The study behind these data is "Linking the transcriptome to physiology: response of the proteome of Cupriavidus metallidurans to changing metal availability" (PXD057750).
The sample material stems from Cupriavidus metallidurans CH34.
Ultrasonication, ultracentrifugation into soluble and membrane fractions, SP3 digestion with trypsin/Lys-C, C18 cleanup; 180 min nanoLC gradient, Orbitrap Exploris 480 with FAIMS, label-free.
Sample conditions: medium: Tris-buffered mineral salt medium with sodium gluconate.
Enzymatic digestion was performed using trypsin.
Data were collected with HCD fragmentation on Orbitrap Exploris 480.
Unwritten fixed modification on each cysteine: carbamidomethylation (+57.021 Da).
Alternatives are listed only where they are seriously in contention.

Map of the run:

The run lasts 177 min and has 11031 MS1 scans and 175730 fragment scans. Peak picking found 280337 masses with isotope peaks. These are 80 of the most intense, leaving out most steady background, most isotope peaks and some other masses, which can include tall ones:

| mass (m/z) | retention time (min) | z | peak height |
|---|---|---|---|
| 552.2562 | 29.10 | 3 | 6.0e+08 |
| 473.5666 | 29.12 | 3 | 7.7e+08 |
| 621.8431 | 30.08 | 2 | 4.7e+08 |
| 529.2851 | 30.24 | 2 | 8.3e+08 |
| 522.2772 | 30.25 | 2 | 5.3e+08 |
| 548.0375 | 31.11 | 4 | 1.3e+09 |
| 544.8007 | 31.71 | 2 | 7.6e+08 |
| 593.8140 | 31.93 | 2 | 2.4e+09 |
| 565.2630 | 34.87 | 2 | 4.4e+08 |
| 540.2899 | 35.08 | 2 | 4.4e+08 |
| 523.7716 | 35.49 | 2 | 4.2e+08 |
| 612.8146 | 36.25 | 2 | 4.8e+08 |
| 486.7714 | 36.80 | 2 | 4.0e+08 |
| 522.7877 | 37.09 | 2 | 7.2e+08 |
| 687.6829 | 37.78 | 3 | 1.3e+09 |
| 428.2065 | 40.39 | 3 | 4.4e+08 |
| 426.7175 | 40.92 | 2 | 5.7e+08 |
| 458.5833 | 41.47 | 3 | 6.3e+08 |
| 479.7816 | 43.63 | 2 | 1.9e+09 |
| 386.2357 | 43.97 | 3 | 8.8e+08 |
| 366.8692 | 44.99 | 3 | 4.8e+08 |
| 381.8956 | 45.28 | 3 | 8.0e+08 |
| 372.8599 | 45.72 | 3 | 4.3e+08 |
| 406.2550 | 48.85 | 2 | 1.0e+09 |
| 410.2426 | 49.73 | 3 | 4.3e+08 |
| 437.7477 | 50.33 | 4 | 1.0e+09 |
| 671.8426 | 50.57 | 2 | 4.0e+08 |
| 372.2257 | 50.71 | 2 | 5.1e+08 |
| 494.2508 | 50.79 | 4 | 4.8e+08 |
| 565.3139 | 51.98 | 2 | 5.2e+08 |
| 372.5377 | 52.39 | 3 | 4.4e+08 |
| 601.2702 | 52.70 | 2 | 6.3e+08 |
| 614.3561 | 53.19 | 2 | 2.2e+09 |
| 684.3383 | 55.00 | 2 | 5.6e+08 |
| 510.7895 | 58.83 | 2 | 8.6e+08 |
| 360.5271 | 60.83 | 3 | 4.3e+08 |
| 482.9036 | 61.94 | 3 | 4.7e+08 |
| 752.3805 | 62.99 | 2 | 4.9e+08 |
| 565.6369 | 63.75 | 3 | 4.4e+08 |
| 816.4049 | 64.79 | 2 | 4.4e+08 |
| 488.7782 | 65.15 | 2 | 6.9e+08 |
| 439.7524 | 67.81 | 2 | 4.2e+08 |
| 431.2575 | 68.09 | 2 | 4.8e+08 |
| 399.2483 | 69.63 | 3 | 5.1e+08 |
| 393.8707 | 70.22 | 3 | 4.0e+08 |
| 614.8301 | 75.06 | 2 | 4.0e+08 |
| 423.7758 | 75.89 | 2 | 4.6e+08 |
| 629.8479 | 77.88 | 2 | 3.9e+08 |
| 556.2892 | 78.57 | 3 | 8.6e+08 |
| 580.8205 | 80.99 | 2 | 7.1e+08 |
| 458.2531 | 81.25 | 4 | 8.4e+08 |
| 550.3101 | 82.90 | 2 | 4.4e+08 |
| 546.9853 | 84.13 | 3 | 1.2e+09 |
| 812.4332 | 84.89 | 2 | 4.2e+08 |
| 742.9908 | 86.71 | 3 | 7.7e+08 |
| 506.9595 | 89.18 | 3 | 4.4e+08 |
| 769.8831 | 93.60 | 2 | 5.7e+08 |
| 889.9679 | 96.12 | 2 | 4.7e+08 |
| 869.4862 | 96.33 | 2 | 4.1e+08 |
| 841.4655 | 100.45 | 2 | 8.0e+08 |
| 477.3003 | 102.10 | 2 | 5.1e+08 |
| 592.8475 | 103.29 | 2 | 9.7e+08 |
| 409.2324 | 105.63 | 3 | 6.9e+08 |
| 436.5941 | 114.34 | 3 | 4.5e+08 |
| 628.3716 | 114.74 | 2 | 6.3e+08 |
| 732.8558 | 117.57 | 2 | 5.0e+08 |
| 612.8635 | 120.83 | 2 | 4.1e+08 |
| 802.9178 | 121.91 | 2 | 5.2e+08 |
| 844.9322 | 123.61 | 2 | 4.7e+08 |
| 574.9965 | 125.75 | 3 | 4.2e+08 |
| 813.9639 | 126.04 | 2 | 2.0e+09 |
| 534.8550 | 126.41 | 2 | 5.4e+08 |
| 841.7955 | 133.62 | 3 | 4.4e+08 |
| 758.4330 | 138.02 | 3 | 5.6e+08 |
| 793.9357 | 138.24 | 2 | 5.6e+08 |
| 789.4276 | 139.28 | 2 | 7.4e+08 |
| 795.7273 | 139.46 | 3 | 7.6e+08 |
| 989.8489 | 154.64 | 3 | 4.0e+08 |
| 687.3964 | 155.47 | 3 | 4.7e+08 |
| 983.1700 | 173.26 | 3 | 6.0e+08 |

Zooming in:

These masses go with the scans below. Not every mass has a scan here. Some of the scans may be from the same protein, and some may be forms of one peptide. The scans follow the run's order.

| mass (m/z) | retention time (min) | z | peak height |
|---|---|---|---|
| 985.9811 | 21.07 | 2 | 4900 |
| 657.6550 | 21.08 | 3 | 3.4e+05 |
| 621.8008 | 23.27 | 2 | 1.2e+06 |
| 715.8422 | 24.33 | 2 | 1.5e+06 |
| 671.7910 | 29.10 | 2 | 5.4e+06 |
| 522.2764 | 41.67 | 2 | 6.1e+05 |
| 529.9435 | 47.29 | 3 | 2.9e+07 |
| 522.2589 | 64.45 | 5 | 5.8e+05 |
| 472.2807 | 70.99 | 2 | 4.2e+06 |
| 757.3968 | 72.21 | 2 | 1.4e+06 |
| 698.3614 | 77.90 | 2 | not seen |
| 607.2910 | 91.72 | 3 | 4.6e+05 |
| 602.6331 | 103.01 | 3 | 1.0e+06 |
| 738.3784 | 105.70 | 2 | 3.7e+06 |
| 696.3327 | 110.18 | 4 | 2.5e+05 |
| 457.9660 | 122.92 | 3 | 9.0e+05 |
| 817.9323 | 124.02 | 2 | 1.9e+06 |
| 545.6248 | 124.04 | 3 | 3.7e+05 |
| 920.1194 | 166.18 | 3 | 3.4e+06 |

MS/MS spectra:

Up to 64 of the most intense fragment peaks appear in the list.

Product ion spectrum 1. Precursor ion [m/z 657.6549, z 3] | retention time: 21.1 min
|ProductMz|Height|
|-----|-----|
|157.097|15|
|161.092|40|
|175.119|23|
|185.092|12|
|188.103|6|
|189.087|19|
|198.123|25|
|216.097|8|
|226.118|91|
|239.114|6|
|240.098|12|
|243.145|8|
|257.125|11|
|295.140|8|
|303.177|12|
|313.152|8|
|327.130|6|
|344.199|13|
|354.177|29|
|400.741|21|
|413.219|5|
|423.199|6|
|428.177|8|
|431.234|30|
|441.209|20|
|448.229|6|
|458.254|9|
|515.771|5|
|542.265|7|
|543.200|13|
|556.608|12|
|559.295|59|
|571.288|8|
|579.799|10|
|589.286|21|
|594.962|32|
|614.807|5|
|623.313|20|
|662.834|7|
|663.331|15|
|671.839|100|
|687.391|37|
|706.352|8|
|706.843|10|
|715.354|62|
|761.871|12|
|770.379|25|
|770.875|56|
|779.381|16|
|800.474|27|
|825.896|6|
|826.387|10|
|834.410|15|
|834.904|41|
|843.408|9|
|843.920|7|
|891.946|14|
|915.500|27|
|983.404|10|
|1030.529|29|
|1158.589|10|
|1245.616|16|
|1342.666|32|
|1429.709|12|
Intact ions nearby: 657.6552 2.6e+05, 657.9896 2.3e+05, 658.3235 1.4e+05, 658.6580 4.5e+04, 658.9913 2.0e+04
Fragment matches: internal SP-CO = 157.097 | a2 = 161.092 | y1 = 175.119 | internal SP = 185.092 | internal QS-CO = 188.103 | b2 = 189.087 | internal PQ-CO = 198.123 | internal QS = 216.097 | internal PQ = 226.118 | internal QQ = 257.125 | internal SPQ-H2O = 295.140 | y2 = 303.177 | internal SPQ = 313.152 | y5^2+ = 344.199 | internal PQQ = 354.177 | y6^2+ = 400.741 | internal PSQD = 428.177 | y3 = 431.234 | internal SPQQ = 441.209 | y7^2+ = 458.254 | y8^2+ = 515.771 | b5 = 542.265 | y4 = 559.295 | y9-NH3^2+ = 571.288 | y9^2+ = 579.799 | y15^3+ = 594.962 | y10-NH3^2+ = 614.807 | y10^2+ = 623.313 | y11-H2O^2+ = 662.834 | y11-NH3^2+ = 663.331 | y11^2+ = 671.839 | y5 = 687.391 | y12-H2O^2+ = 706.352 | b13^2+ = 706.843 | y12^2+ = 715.354 | b14-H2O^2+ = 761.871 | y13-H2O^2+ = 770.379 | b14^2+ = 770.875 | y13^2+ = 779.381 | y6 = 800.474 | b15-H2O^2+ = 825.896 | b15-NH3^2+ = 826.387 | y14-H2O^2+ = 834.410 | b15^2+ = 834.904 | y14^2+ = 843.408 | y15^2+ = 891.946 | y7 = 915.500 | y8 = 1030.529 | y9 = 1158.589 | y10 = 1245.616 | y11 = 1342.666 | y12 = 1429.709
Peptide: TSPQQSPSQDDLKQQQR, confident

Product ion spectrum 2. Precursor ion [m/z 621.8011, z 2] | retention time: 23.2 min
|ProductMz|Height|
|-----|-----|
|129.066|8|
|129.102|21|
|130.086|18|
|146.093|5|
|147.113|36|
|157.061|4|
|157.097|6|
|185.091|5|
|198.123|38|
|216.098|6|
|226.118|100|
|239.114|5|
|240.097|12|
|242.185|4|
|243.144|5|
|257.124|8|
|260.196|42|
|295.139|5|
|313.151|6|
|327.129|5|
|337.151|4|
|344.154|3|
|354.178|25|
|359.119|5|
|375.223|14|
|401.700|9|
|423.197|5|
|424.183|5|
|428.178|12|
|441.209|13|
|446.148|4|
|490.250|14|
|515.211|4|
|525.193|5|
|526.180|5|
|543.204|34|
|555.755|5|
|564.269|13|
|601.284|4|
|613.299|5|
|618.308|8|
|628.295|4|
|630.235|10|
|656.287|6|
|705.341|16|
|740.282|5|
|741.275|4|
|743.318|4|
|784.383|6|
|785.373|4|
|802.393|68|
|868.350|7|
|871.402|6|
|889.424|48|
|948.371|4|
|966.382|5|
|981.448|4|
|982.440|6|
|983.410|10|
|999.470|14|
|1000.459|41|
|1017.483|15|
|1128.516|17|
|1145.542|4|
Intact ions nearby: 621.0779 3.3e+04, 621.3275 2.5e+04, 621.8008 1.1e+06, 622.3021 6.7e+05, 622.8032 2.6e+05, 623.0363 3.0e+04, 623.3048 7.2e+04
Fragment matches: y1-H2O = 129.102 | y1-NH3 = 130.086 | y1 = 147.113 | internal SP-CO = 157.097 | internal SP = 185.091 | a2 = 198.123 | internal QS = 216.098 | b2 = 226.118 | y2-H2O = 242.185 | internal QQ = 257.124 | y2 = 260.196 | internal QSP-H2O = 295.139 | internal QSP = 313.151 | b3-NH3 = 337.151 | internal QQS = 344.154 | b3 = 354.178 | internal QDD = 359.119 | y3 = 375.223 | y7^2+ = 401.700 | b4-H2O = 423.197 | b4-NH3 = 424.183 | internal PSQD = 428.178 | b4 = 441.209 | internal SQDD = 446.148 | y4 = 490.250 | internal PSQDD = 543.204 | y10-H2O^2+ = 564.269 | y5-NH3 = 601.284 | y5 = 618.308 | internal PSQDDL = 656.287 | y6 = 705.341 | y7-H2O = 784.383 | y7-NH3 = 785.373 | y7 = 802.393 | y8 = 889.424 | b9-NH3 = 966.382 | b9 = 983.410 | y9-H2O = 999.470 | y9-NH3 = 1000.459 | y9 = 1017.483 | y10-NH3 = 1128.516 | y10 = 1145.542
Peptide: PQQSPSQDDLK, confident

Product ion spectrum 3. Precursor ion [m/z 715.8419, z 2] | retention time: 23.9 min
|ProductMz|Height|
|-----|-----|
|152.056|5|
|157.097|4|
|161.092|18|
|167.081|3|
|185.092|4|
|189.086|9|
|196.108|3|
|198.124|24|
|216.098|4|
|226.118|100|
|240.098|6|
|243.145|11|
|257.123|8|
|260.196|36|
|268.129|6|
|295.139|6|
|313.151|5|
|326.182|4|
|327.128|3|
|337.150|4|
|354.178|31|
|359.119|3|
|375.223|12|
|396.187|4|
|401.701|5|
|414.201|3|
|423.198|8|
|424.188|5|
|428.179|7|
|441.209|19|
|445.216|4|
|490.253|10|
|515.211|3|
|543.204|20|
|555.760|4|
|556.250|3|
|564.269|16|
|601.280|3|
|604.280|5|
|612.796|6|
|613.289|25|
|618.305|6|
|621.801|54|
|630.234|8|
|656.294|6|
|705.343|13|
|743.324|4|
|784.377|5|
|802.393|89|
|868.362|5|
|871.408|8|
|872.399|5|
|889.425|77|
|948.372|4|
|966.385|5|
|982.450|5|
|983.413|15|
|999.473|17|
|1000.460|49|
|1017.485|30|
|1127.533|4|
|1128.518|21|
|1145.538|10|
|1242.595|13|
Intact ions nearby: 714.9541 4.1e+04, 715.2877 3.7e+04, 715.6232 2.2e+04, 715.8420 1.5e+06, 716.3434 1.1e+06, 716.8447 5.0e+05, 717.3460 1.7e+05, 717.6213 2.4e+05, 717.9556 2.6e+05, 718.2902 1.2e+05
Compared with scan 2, this peptide measures about 188.08 Da heavier. The peaks in common include that scan's y4, y5, y6, y7, y7^2+, y8, y9 and y10. Moved by the same mass: scan 2's b2 to 414.201 (b4 here).
Fragment matches: internal SP-CO = 157.097 | a2 = 161.092 | internal SP-H2O = 167.081 | internal SP = 185.092 | b2 = 189.086 | internal PQ-CO = 198.124 | internal QS = 216.098 | internal PQ = 226.118 | internal QQ = 257.123 | y2 = 260.196 | b3-H2O = 268.129 | internal SPQ-H2O = 295.139 | internal SPQ = 313.151 | internal PQQ = 354.178 | internal QDD = 359.119 | y3 = 375.223 | b4-H2O = 396.187 | y7^2+ = 401.701 | b4 = 414.201 | internal PSQD = 428.179 | internal SPQQ = 441.209 | y8^2+ = 445.216 | y4 = 490.253 | internal PSQDD = 543.204 | y10-H2O^2+ = 564.269 | y5-NH3 = 601.280 | y11-H2O^2+ = 612.796 | y11-NH3^2+ = 613.289 | y5 = 618.305 | y11^2+ = 621.801 | y6 = 705.343 | y7-H2O = 784.377 | y7 = 802.393 | y8-H2O = 871.408 | y8-NH3 = 872.399 | y8 = 889.425 | y9-H2O = 999.473 | y9-NH3 = 1000.460 | y9 = 1017.485 | y10-H2O = 1127.533 | y10-NH3 = 1128.518 | y10 = 1145.538 | y11 = 1242.595
Peptide: TSPQQSPSQDDLK, confident

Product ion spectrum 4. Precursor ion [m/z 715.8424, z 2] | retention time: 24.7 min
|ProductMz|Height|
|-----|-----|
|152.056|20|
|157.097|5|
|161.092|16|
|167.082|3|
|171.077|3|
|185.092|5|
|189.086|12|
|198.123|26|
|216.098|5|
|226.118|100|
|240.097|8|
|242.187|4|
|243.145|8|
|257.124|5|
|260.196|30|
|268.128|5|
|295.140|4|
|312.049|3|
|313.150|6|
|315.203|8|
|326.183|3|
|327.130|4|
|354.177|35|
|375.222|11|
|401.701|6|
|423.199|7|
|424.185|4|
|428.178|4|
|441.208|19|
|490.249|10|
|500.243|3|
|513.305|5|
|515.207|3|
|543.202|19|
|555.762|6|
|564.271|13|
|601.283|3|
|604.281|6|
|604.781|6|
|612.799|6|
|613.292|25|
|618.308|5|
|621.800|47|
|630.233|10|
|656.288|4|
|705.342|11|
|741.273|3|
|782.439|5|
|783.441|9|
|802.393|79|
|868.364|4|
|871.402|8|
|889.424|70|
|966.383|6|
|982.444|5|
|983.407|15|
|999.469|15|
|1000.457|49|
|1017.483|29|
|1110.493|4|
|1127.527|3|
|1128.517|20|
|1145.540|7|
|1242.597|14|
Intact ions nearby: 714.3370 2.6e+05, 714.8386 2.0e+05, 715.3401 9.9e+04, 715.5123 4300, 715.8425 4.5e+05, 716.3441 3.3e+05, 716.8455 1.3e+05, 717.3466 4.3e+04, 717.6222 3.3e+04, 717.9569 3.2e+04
Same precursor as scan 3. The peaks in common include scan 3's y6, y7, y7^2+, y8, y9, y10, y11 and y11^2+.
Fragment matches: internal SP-CO = 157.097 | a2 = 161.092 | internal SP-H2O = 167.082 | b2-H2O = 171.077 | internal SP = 185.092 | b2 = 189.086 | internal PQ-CO = 198.123 | internal QS = 216.098 | internal PQ = 226.118 | y2-H2O = 242.187 | internal QQ = 257.124 | y2 = 260.196 | b3-H2O = 268.128 | internal SPQ-H2O = 295.140 | internal SPQ = 313.150 | internal PQQ = 354.177 | y3 = 375.222 | y7^2+ = 401.701 | internal PSQD = 428.178 | internal SPQQ = 441.208 | y4 = 490.249 | y9-H2O^2+ = 500.243 | internal PSQDD = 543.202 | y10-H2O^2+ = 564.271 | y5-NH3 = 601.283 | y11-H2O^2+ = 612.799 | y11-NH3^2+ = 613.292 | y5 = 618.308 | y11^2+ = 621.800 | internal PSQDDL = 656.288 | y6 = 705.342 | y7 = 802.393 | y8 = 889.424 | y9-H2O = 999.469 | y9-NH3 = 1000.457 | y9 = 1017.483 | y10-H2O = 1127.527 | y10-NH3 = 1128.517 | y10 = 1145.540 | y11 = 1242.597
Peptide: TSPQQSPSQDDLK, confident

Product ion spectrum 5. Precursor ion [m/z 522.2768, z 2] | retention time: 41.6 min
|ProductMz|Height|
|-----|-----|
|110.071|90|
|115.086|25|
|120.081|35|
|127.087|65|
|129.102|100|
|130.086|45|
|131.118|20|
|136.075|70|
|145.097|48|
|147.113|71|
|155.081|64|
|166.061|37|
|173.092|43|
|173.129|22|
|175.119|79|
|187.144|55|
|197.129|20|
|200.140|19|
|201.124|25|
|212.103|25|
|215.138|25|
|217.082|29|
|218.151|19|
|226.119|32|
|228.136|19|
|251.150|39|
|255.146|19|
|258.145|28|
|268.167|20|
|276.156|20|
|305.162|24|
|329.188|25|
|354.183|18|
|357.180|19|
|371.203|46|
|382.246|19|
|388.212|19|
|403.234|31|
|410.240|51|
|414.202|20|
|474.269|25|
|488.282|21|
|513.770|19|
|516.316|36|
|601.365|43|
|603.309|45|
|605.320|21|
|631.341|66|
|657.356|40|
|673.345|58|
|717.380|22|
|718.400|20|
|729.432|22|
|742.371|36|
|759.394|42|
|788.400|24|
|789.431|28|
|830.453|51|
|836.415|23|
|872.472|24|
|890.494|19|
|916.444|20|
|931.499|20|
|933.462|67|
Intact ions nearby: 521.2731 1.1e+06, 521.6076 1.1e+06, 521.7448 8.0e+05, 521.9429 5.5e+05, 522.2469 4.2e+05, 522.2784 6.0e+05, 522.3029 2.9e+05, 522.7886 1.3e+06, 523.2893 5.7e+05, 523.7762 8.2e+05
Fragment matches: a2 = 115.086 | y1 = 175.119 | precursor-NH3^2+ = 513.770 | y5 = 603.309 | y7 = 788.400
Peptide: AALANLDEAR, possible

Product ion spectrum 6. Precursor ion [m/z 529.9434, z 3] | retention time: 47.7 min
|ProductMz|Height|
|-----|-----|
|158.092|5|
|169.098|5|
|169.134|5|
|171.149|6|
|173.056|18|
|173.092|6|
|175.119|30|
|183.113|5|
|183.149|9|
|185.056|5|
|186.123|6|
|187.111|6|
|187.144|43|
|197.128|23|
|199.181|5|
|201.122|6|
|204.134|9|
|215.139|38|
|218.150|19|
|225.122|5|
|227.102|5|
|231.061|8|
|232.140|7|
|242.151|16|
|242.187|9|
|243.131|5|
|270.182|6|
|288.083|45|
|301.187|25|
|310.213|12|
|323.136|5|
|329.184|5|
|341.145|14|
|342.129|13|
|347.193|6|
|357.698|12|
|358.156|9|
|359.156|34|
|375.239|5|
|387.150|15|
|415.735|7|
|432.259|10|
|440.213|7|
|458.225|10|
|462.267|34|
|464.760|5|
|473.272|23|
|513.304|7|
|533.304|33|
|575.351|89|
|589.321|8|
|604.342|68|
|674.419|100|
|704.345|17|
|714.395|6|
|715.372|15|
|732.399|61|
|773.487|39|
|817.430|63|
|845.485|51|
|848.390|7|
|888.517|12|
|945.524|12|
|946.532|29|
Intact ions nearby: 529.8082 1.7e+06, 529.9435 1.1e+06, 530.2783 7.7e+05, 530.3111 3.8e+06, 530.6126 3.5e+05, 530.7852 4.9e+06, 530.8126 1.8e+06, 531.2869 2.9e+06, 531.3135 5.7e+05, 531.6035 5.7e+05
Fragment matches: b2-NH3 = 183.113 | y2-H2O = 186.123 | y2-NH3 = 187.111 | y2 = 204.134 | y3 = 301.187 | b5 = 513.304
Peptide: KAALEYHEFPTPGK, possible
Probably mixed in: ITLQATTVGR [z=2] - y1 = 175.119 | b2 = 215.139 | y2 = 232.140 | y4 = 432.259 | y5 = 533.304 | y6 = 604.342 | y7 = 732.399 | y8 = 845.485 | y9 = 946.532

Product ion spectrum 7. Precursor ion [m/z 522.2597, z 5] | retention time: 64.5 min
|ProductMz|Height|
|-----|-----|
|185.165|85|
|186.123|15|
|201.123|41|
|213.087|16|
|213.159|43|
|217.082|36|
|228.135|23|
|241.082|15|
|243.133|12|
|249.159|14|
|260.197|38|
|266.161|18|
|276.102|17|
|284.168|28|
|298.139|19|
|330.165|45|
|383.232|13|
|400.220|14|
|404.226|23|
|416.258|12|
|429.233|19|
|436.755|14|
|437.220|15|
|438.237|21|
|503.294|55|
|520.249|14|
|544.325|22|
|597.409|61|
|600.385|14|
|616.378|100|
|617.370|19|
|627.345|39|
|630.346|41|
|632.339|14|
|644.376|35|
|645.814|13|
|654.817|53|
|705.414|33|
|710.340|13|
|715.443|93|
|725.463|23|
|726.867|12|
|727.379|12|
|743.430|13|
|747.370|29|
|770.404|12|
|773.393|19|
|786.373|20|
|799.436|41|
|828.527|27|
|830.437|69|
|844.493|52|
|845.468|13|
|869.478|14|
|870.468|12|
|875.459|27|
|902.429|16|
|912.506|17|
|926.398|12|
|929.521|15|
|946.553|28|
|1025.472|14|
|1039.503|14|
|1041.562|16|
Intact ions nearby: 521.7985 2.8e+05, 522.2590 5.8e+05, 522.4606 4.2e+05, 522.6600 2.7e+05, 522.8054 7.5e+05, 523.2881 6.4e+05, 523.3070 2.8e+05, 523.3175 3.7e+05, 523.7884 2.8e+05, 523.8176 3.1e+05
Fragment matches: y2-H2O = 266.161 | y2 = 284.168 | b7^2+ = 400.220 | y9^2+ = 520.249 | y12-H2O^2+ = 645.814 | y12^2+ = 654.817 | y13-H2O^2+ = 710.340 | y7 = 773.393 | b7 = 799.436 | y8 = 902.429 | b8 = 912.506 | y18-NH3^2+ = 1025.472 | y9 = 1039.503 | b9 = 1041.562
Peptide: TAVLREEIEEEPATHEFDGAVHK, probable
Probably mixed in: TDIVIVSAAR [z=2] - b2 = 217.082 | b3 = 330.165 | y4 = 404.226 | b4 = 429.233 | y5 = 503.294 | y6 = 616.378 | y7 = 715.443 | y8 = 828.527

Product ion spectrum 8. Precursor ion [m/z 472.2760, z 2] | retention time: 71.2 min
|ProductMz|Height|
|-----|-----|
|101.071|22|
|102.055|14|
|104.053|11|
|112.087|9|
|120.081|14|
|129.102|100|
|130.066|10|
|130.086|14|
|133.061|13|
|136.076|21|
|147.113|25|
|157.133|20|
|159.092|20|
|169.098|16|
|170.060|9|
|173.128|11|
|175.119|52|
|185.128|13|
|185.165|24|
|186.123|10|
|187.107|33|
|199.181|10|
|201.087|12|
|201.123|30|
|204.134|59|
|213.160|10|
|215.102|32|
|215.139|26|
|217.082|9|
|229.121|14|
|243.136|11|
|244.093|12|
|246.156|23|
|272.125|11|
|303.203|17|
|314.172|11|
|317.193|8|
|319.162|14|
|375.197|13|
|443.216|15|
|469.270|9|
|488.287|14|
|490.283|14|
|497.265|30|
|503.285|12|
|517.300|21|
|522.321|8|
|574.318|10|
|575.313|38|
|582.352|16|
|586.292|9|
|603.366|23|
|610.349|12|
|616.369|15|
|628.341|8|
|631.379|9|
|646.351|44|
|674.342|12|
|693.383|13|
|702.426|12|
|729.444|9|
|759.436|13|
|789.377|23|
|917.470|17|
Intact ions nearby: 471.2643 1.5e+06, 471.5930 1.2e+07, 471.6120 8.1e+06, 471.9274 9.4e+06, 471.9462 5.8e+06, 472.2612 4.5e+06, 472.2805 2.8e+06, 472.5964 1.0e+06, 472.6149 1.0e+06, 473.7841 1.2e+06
Fragment matches: y1-H2O = 129.102 | y1-NH3 = 130.086 | y1 = 147.113 | y2-H2O = 186.123 | a2 = 187.107 | y2 = 204.134 | b2 = 215.102 | y3 = 303.203 | y5 = 517.300 | y6 = 616.369 | y7 = 729.444
Peptide: VDIVDVVGK, confident

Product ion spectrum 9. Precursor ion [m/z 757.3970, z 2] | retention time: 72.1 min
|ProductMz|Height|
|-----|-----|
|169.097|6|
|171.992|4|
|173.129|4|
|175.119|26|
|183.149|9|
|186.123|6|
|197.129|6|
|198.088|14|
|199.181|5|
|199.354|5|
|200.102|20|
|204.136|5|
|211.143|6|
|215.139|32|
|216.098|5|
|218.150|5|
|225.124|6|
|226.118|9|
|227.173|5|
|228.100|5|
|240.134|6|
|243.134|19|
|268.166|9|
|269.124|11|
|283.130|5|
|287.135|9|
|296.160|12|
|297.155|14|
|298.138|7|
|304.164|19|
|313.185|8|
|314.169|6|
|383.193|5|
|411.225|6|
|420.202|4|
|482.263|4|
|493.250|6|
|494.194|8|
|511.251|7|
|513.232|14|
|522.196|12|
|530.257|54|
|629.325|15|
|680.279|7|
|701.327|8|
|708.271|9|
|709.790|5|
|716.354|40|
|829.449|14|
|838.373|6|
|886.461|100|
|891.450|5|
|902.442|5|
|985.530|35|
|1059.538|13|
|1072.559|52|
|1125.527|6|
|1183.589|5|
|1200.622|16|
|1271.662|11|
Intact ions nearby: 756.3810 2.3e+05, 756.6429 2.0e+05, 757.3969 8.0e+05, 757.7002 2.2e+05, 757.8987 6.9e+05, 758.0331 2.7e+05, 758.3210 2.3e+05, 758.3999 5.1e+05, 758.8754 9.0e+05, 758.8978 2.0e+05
Fragment matches: y1 = 175.119 | internal VP = 197.129 | internal QS-H2O = 198.088 | internal AQ = 200.102 | a2 = 215.139 | internal QS = 216.098 | b2-H2O = 225.124 | b2 = 243.134 | y2-NH3 = 287.135 | b3-H2O = 296.160 | y2 = 304.164 | internal LAQ = 313.185 | b3 = 314.169 | b5-H2O = 511.251 | y4-NH3 = 513.232 | y4 = 530.257 | y5 = 629.325 | y6 = 716.354 | y7 = 829.449 | y8 = 886.461 | y9 = 985.530 | y10 = 1072.559 | y11-NH3 = 1183.589 | y11 = 1200.622 | y12 = 1271.662
Peptide: ELAQSVGLSVPEER, confident

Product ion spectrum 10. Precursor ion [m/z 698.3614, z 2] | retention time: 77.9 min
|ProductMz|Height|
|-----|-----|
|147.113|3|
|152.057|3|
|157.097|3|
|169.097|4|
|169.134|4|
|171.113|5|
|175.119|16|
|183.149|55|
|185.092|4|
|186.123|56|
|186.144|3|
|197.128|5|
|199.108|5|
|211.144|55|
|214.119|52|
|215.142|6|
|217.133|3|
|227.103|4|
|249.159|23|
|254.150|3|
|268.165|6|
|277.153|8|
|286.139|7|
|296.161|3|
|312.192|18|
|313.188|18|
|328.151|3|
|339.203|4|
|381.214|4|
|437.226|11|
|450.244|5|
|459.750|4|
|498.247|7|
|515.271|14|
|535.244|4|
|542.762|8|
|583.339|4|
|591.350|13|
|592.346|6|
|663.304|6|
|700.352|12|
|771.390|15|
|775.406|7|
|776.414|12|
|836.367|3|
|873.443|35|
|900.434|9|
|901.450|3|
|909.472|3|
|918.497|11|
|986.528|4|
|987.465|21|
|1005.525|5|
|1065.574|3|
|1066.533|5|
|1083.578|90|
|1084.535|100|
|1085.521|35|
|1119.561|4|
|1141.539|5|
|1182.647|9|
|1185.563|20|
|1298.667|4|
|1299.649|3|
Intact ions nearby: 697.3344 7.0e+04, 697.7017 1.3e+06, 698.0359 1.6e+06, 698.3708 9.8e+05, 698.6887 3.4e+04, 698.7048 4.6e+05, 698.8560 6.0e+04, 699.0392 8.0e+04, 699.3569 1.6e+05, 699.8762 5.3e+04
Fragment matches: y1 = 147.113 | a2 = 249.159 | b2 = 277.153 | y3 = 381.214 | y8^2+ = 459.750 | y5 = 591.350 | y8 = 918.497 | y9 = 1005.525 | y10 = 1119.561
Peptide: YLNSPETPLFSK, probable
Probably mixed in: NVVPLPLQSSADR [z=2] - y1 = 175.119 | b2 = 214.119 | b3 = 313.188 | y5 = 535.244 | y6 = 663.304 | y8 = 873.443 | y9 = 986.528 | y10 = 1083.578 | y11 = 1182.647

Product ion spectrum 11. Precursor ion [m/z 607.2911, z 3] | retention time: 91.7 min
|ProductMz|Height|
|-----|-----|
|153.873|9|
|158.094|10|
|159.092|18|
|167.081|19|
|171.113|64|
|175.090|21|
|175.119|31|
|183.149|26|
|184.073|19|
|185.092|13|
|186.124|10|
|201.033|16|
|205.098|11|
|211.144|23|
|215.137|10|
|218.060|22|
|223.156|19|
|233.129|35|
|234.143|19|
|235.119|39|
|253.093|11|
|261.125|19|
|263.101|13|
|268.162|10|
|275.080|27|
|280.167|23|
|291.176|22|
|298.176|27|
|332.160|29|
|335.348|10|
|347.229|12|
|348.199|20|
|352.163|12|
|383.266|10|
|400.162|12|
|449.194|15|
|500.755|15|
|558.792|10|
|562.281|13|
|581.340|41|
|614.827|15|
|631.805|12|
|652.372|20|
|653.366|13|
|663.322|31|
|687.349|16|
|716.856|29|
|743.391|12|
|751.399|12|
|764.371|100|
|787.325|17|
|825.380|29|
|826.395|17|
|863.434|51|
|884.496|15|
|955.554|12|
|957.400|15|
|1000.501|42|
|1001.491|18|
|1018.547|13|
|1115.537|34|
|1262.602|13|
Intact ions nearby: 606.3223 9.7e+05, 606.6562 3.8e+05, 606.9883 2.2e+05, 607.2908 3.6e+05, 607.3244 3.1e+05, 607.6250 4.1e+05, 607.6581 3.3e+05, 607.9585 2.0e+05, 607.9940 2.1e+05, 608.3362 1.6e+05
Fragment matches: y1-NH3 = 158.094 | b2 = 171.113 | y1 = 175.119 | internal GCG = 275.080 | y5^2+ = 332.160 | internal DHV = 352.163 | internal FDH = 400.162 | y3 = 449.194 | y8^2+ = 500.755 | y4 = 562.281 | y10^2+ = 631.805 | y5 = 663.322 | y12^2+ = 716.856 | y6 = 764.371 | y14^2+ = 825.380 | y7 = 863.434 | y8 = 1000.501 | y9 = 1115.537 | y10 = 1262.602
Peptide: GLGCGLFDHVTTLCNR, confident

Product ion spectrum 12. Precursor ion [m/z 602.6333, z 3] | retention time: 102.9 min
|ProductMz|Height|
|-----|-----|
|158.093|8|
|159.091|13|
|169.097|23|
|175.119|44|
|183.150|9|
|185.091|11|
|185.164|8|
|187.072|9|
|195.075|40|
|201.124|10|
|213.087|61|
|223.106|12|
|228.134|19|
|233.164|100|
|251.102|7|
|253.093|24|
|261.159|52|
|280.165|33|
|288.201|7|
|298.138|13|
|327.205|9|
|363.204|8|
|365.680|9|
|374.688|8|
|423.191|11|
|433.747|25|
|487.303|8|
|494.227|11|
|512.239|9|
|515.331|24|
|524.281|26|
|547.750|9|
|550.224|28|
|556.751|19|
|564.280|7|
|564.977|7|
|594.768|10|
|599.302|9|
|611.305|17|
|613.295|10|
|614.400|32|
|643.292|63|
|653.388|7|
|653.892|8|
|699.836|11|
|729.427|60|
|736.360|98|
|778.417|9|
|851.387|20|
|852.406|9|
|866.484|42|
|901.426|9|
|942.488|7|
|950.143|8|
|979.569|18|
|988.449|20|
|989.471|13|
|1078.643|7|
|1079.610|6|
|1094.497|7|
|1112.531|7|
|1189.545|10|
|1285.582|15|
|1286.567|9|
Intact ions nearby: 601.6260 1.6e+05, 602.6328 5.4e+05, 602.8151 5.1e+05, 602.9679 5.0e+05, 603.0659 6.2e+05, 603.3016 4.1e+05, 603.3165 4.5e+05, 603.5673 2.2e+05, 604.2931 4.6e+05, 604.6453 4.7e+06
Fragment matches: y1-NH3 = 158.093 | y1 = 175.119 | a2 = 233.164 | b2 = 261.159 | internal PAE = 298.138 | y4 = 524.281 | internal PAEHD = 550.224 | y10^2+ = 594.768 | y11^2+ = 643.292 | y12^2+ = 699.836 | y6 = 736.360 | y7 = 851.387 | y8 = 988.449 | y11 = 1285.582
Peptide: FLFLPAEHDPDSYVR, confident

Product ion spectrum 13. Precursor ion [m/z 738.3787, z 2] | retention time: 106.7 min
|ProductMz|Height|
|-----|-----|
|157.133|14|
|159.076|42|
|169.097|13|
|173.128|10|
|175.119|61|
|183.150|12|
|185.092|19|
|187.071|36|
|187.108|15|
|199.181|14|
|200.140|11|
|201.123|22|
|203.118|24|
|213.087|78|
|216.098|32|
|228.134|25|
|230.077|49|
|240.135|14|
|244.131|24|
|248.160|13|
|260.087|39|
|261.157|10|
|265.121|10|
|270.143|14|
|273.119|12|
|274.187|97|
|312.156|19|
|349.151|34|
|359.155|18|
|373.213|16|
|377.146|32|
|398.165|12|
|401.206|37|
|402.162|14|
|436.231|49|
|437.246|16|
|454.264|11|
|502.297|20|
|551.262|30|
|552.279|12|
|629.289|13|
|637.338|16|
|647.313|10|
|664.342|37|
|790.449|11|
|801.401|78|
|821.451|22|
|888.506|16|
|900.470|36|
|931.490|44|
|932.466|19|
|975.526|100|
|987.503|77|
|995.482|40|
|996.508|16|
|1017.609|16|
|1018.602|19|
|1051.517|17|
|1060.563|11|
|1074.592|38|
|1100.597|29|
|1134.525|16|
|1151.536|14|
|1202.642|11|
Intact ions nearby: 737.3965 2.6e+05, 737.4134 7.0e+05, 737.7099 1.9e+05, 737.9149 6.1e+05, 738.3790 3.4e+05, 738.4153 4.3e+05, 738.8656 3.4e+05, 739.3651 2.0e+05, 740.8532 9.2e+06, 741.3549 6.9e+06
Fragment matches: -
Peptide: not identified

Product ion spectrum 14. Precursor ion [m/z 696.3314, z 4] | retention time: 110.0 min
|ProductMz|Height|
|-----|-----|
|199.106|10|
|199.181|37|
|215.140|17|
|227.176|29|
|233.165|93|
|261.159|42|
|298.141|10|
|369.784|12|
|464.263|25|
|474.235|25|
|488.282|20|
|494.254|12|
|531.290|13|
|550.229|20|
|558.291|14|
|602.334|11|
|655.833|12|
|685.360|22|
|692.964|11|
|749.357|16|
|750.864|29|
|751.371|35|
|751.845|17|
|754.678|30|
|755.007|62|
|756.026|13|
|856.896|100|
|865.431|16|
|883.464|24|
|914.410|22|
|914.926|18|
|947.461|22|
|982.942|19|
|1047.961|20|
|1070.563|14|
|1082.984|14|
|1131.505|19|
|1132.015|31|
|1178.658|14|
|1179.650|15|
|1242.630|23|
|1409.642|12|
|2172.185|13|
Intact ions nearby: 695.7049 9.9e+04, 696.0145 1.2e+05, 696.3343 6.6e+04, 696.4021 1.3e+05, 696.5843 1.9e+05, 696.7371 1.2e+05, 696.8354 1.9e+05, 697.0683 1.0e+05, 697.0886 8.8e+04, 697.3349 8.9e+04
Compared with scan 12, the neutral mass is about 976.42 Da heavier. Shared peaks include scan 12's b2. Shifted by that mass, divided by the ion's charge: that scan's y10^2+ to 1082.984 (y19^2+ here), y11^2+ to 1131.505 (y20^2+ here).
Fragment matches: a2 = 233.165 | b2 = 261.159 | internal PAE = 298.141 | y4 = 464.263 | internal PAEHD = 550.229 | y13^2+ = 750.864 | y13^2+ isotope = 751.371 | y20^3+ = 754.678 | y20^3+ isotope = 755.007 | y15^2+ = 856.896 | y16^2+ = 914.410 | y17^2+ = 982.942 | y19^2+ = 1082.984 | y20^2+ = 1131.505 | y20^2+ isotope = 1132.015
Peptide: FLFLPAEHDPDSYVREEGTDAFAR, probable

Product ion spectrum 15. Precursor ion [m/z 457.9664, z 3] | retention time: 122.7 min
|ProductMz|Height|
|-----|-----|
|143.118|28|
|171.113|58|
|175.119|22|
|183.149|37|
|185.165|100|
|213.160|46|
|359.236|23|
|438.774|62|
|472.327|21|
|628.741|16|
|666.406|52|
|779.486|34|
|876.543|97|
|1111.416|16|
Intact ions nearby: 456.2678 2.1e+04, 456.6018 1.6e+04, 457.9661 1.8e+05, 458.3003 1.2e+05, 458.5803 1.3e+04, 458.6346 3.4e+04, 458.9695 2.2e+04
Fragment matches: internal VA-CO = 143.118 | internal VA = 171.113 | y1 = 175.119 | a2 = 185.165 | b2 = 213.160 | y3 = 359.236 | y8^2+ = 438.774 | y4 = 472.327 | y6 = 666.406 | y7 = 779.486 | y8 = 876.543
Peptide: LVAVLPLGHLLAR, confident

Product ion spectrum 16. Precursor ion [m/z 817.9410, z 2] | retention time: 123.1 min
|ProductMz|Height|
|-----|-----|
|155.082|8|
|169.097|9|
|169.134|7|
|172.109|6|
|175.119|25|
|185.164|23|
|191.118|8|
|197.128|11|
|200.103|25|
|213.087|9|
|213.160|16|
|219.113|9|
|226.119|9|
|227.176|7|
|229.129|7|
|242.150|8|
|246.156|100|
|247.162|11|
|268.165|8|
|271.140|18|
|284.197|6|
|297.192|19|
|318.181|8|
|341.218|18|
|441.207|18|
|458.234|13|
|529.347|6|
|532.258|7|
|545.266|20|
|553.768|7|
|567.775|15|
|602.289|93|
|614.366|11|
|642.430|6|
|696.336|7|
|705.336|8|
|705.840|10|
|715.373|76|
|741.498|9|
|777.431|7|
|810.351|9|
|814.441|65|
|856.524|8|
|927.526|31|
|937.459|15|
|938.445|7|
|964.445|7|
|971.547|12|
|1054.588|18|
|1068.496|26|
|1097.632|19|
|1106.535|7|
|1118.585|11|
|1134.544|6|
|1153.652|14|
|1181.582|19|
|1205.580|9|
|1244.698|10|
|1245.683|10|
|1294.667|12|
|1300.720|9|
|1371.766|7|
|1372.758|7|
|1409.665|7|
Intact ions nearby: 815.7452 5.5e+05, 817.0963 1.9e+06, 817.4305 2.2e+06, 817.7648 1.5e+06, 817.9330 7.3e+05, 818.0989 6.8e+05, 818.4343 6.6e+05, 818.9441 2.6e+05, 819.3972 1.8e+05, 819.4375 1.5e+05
Fragment matches: y1 = 175.119 | a2 = 185.164 | b2 = 213.160 | y2-NH3 = 229.129 | y2 = 246.156 | b3 = 341.218 | y6 = 614.366 | y7 = 777.431 | y8 = 937.459 | y9 = 1068.496 | b9 = 1118.585 | y10 = 1181.582 | y11 = 1294.667
Peptide: VIQLLMCYPSLAAR, confident
Probably mixed in: VPAKPDEDGPGAAFGLLVLGSPDAR [z=3] - b2 = 197.128 | b3 = 268.165 | y4 = 458.234 | y5 = 545.266 | y6 = 602.289 | y7 = 715.373 | y8 = 814.441 | y9 = 927.526 | y11 = 1097.632 | b12 = 1134.544 | b13 = 1205.580 | y12 = 1244.698 | b15 = 1409.665

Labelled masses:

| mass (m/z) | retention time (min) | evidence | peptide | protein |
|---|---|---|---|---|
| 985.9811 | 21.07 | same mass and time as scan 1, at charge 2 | TSPQQSPSQDDLKQQQR | maeB1 |
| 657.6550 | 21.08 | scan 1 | TSPQQSPSQDDLKQQQR | maeB1 |
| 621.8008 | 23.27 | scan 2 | PQQSPSQDDLK | maeB1 |
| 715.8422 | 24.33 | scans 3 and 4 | TSPQQSPSQDDLK | maeB1 |
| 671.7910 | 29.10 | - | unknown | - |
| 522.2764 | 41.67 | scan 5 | AALANLDEAR (only a guess) | Transcriptional regulator, LysR family (Q1LFK7), if the peptide is right |
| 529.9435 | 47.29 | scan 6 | KAALEYHEFPTPGK (uncertain) | maeB1, if the peptide is right |
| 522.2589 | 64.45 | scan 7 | TAVLREEIEEEPATHEFDGAVHK | dnaG |
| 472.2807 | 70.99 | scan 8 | VDIVDVVGK | dnaG |
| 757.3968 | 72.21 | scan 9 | ELAQSVGLSVPEER | dnaG |
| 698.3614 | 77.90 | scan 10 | YLNSPETPLFSK | dnaG |
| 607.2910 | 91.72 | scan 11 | GLGCGLFDHVTTLCNR | Transcriptional regulator, LysR family (Q1LFK7) |
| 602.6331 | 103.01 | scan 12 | FLFLPAEHDPDSYVR | dnaG |
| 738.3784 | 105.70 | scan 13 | unknown | - |
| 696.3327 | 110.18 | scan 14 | FLFLPAEHDPDSYVREEGTDAFAR | dnaG |
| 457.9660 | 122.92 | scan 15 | LVAVLPLGHLLAR | Transcriptional regulator, LysR family (Q1LFK7) |
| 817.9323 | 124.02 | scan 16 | VIQLLMCYPSLAAR | dnaG |
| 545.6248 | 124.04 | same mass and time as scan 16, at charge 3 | VIQLLMCYPSLAAR | dnaG |
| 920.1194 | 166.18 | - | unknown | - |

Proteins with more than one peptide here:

- Scans 1, 2, 3 and 4: 3 peptides of Fused malic enzyme oxidoreductase phosphotransacetylase (maeB1, Q1LIV8). These scans cover residues 89-105 of its 861 residues. Scan 6 may belong here too.
- Scans 7, 8, 9, 10, 12, 14 and 16: 7 peptides of DNA primase (dnaG, Q1LK42). These scans cover residues 14-22, 85-98, 237-248, 344-367, 468-481 and 538-560 of its 613 residues.
- Scans 11 and 15: 2 peptides of Transcriptional regulator, LysR family (Rmet_4202, Q1LFK7). These scans cover residues 169-181 and 204-219 of its 295 residues. Scan 5 may belong here too.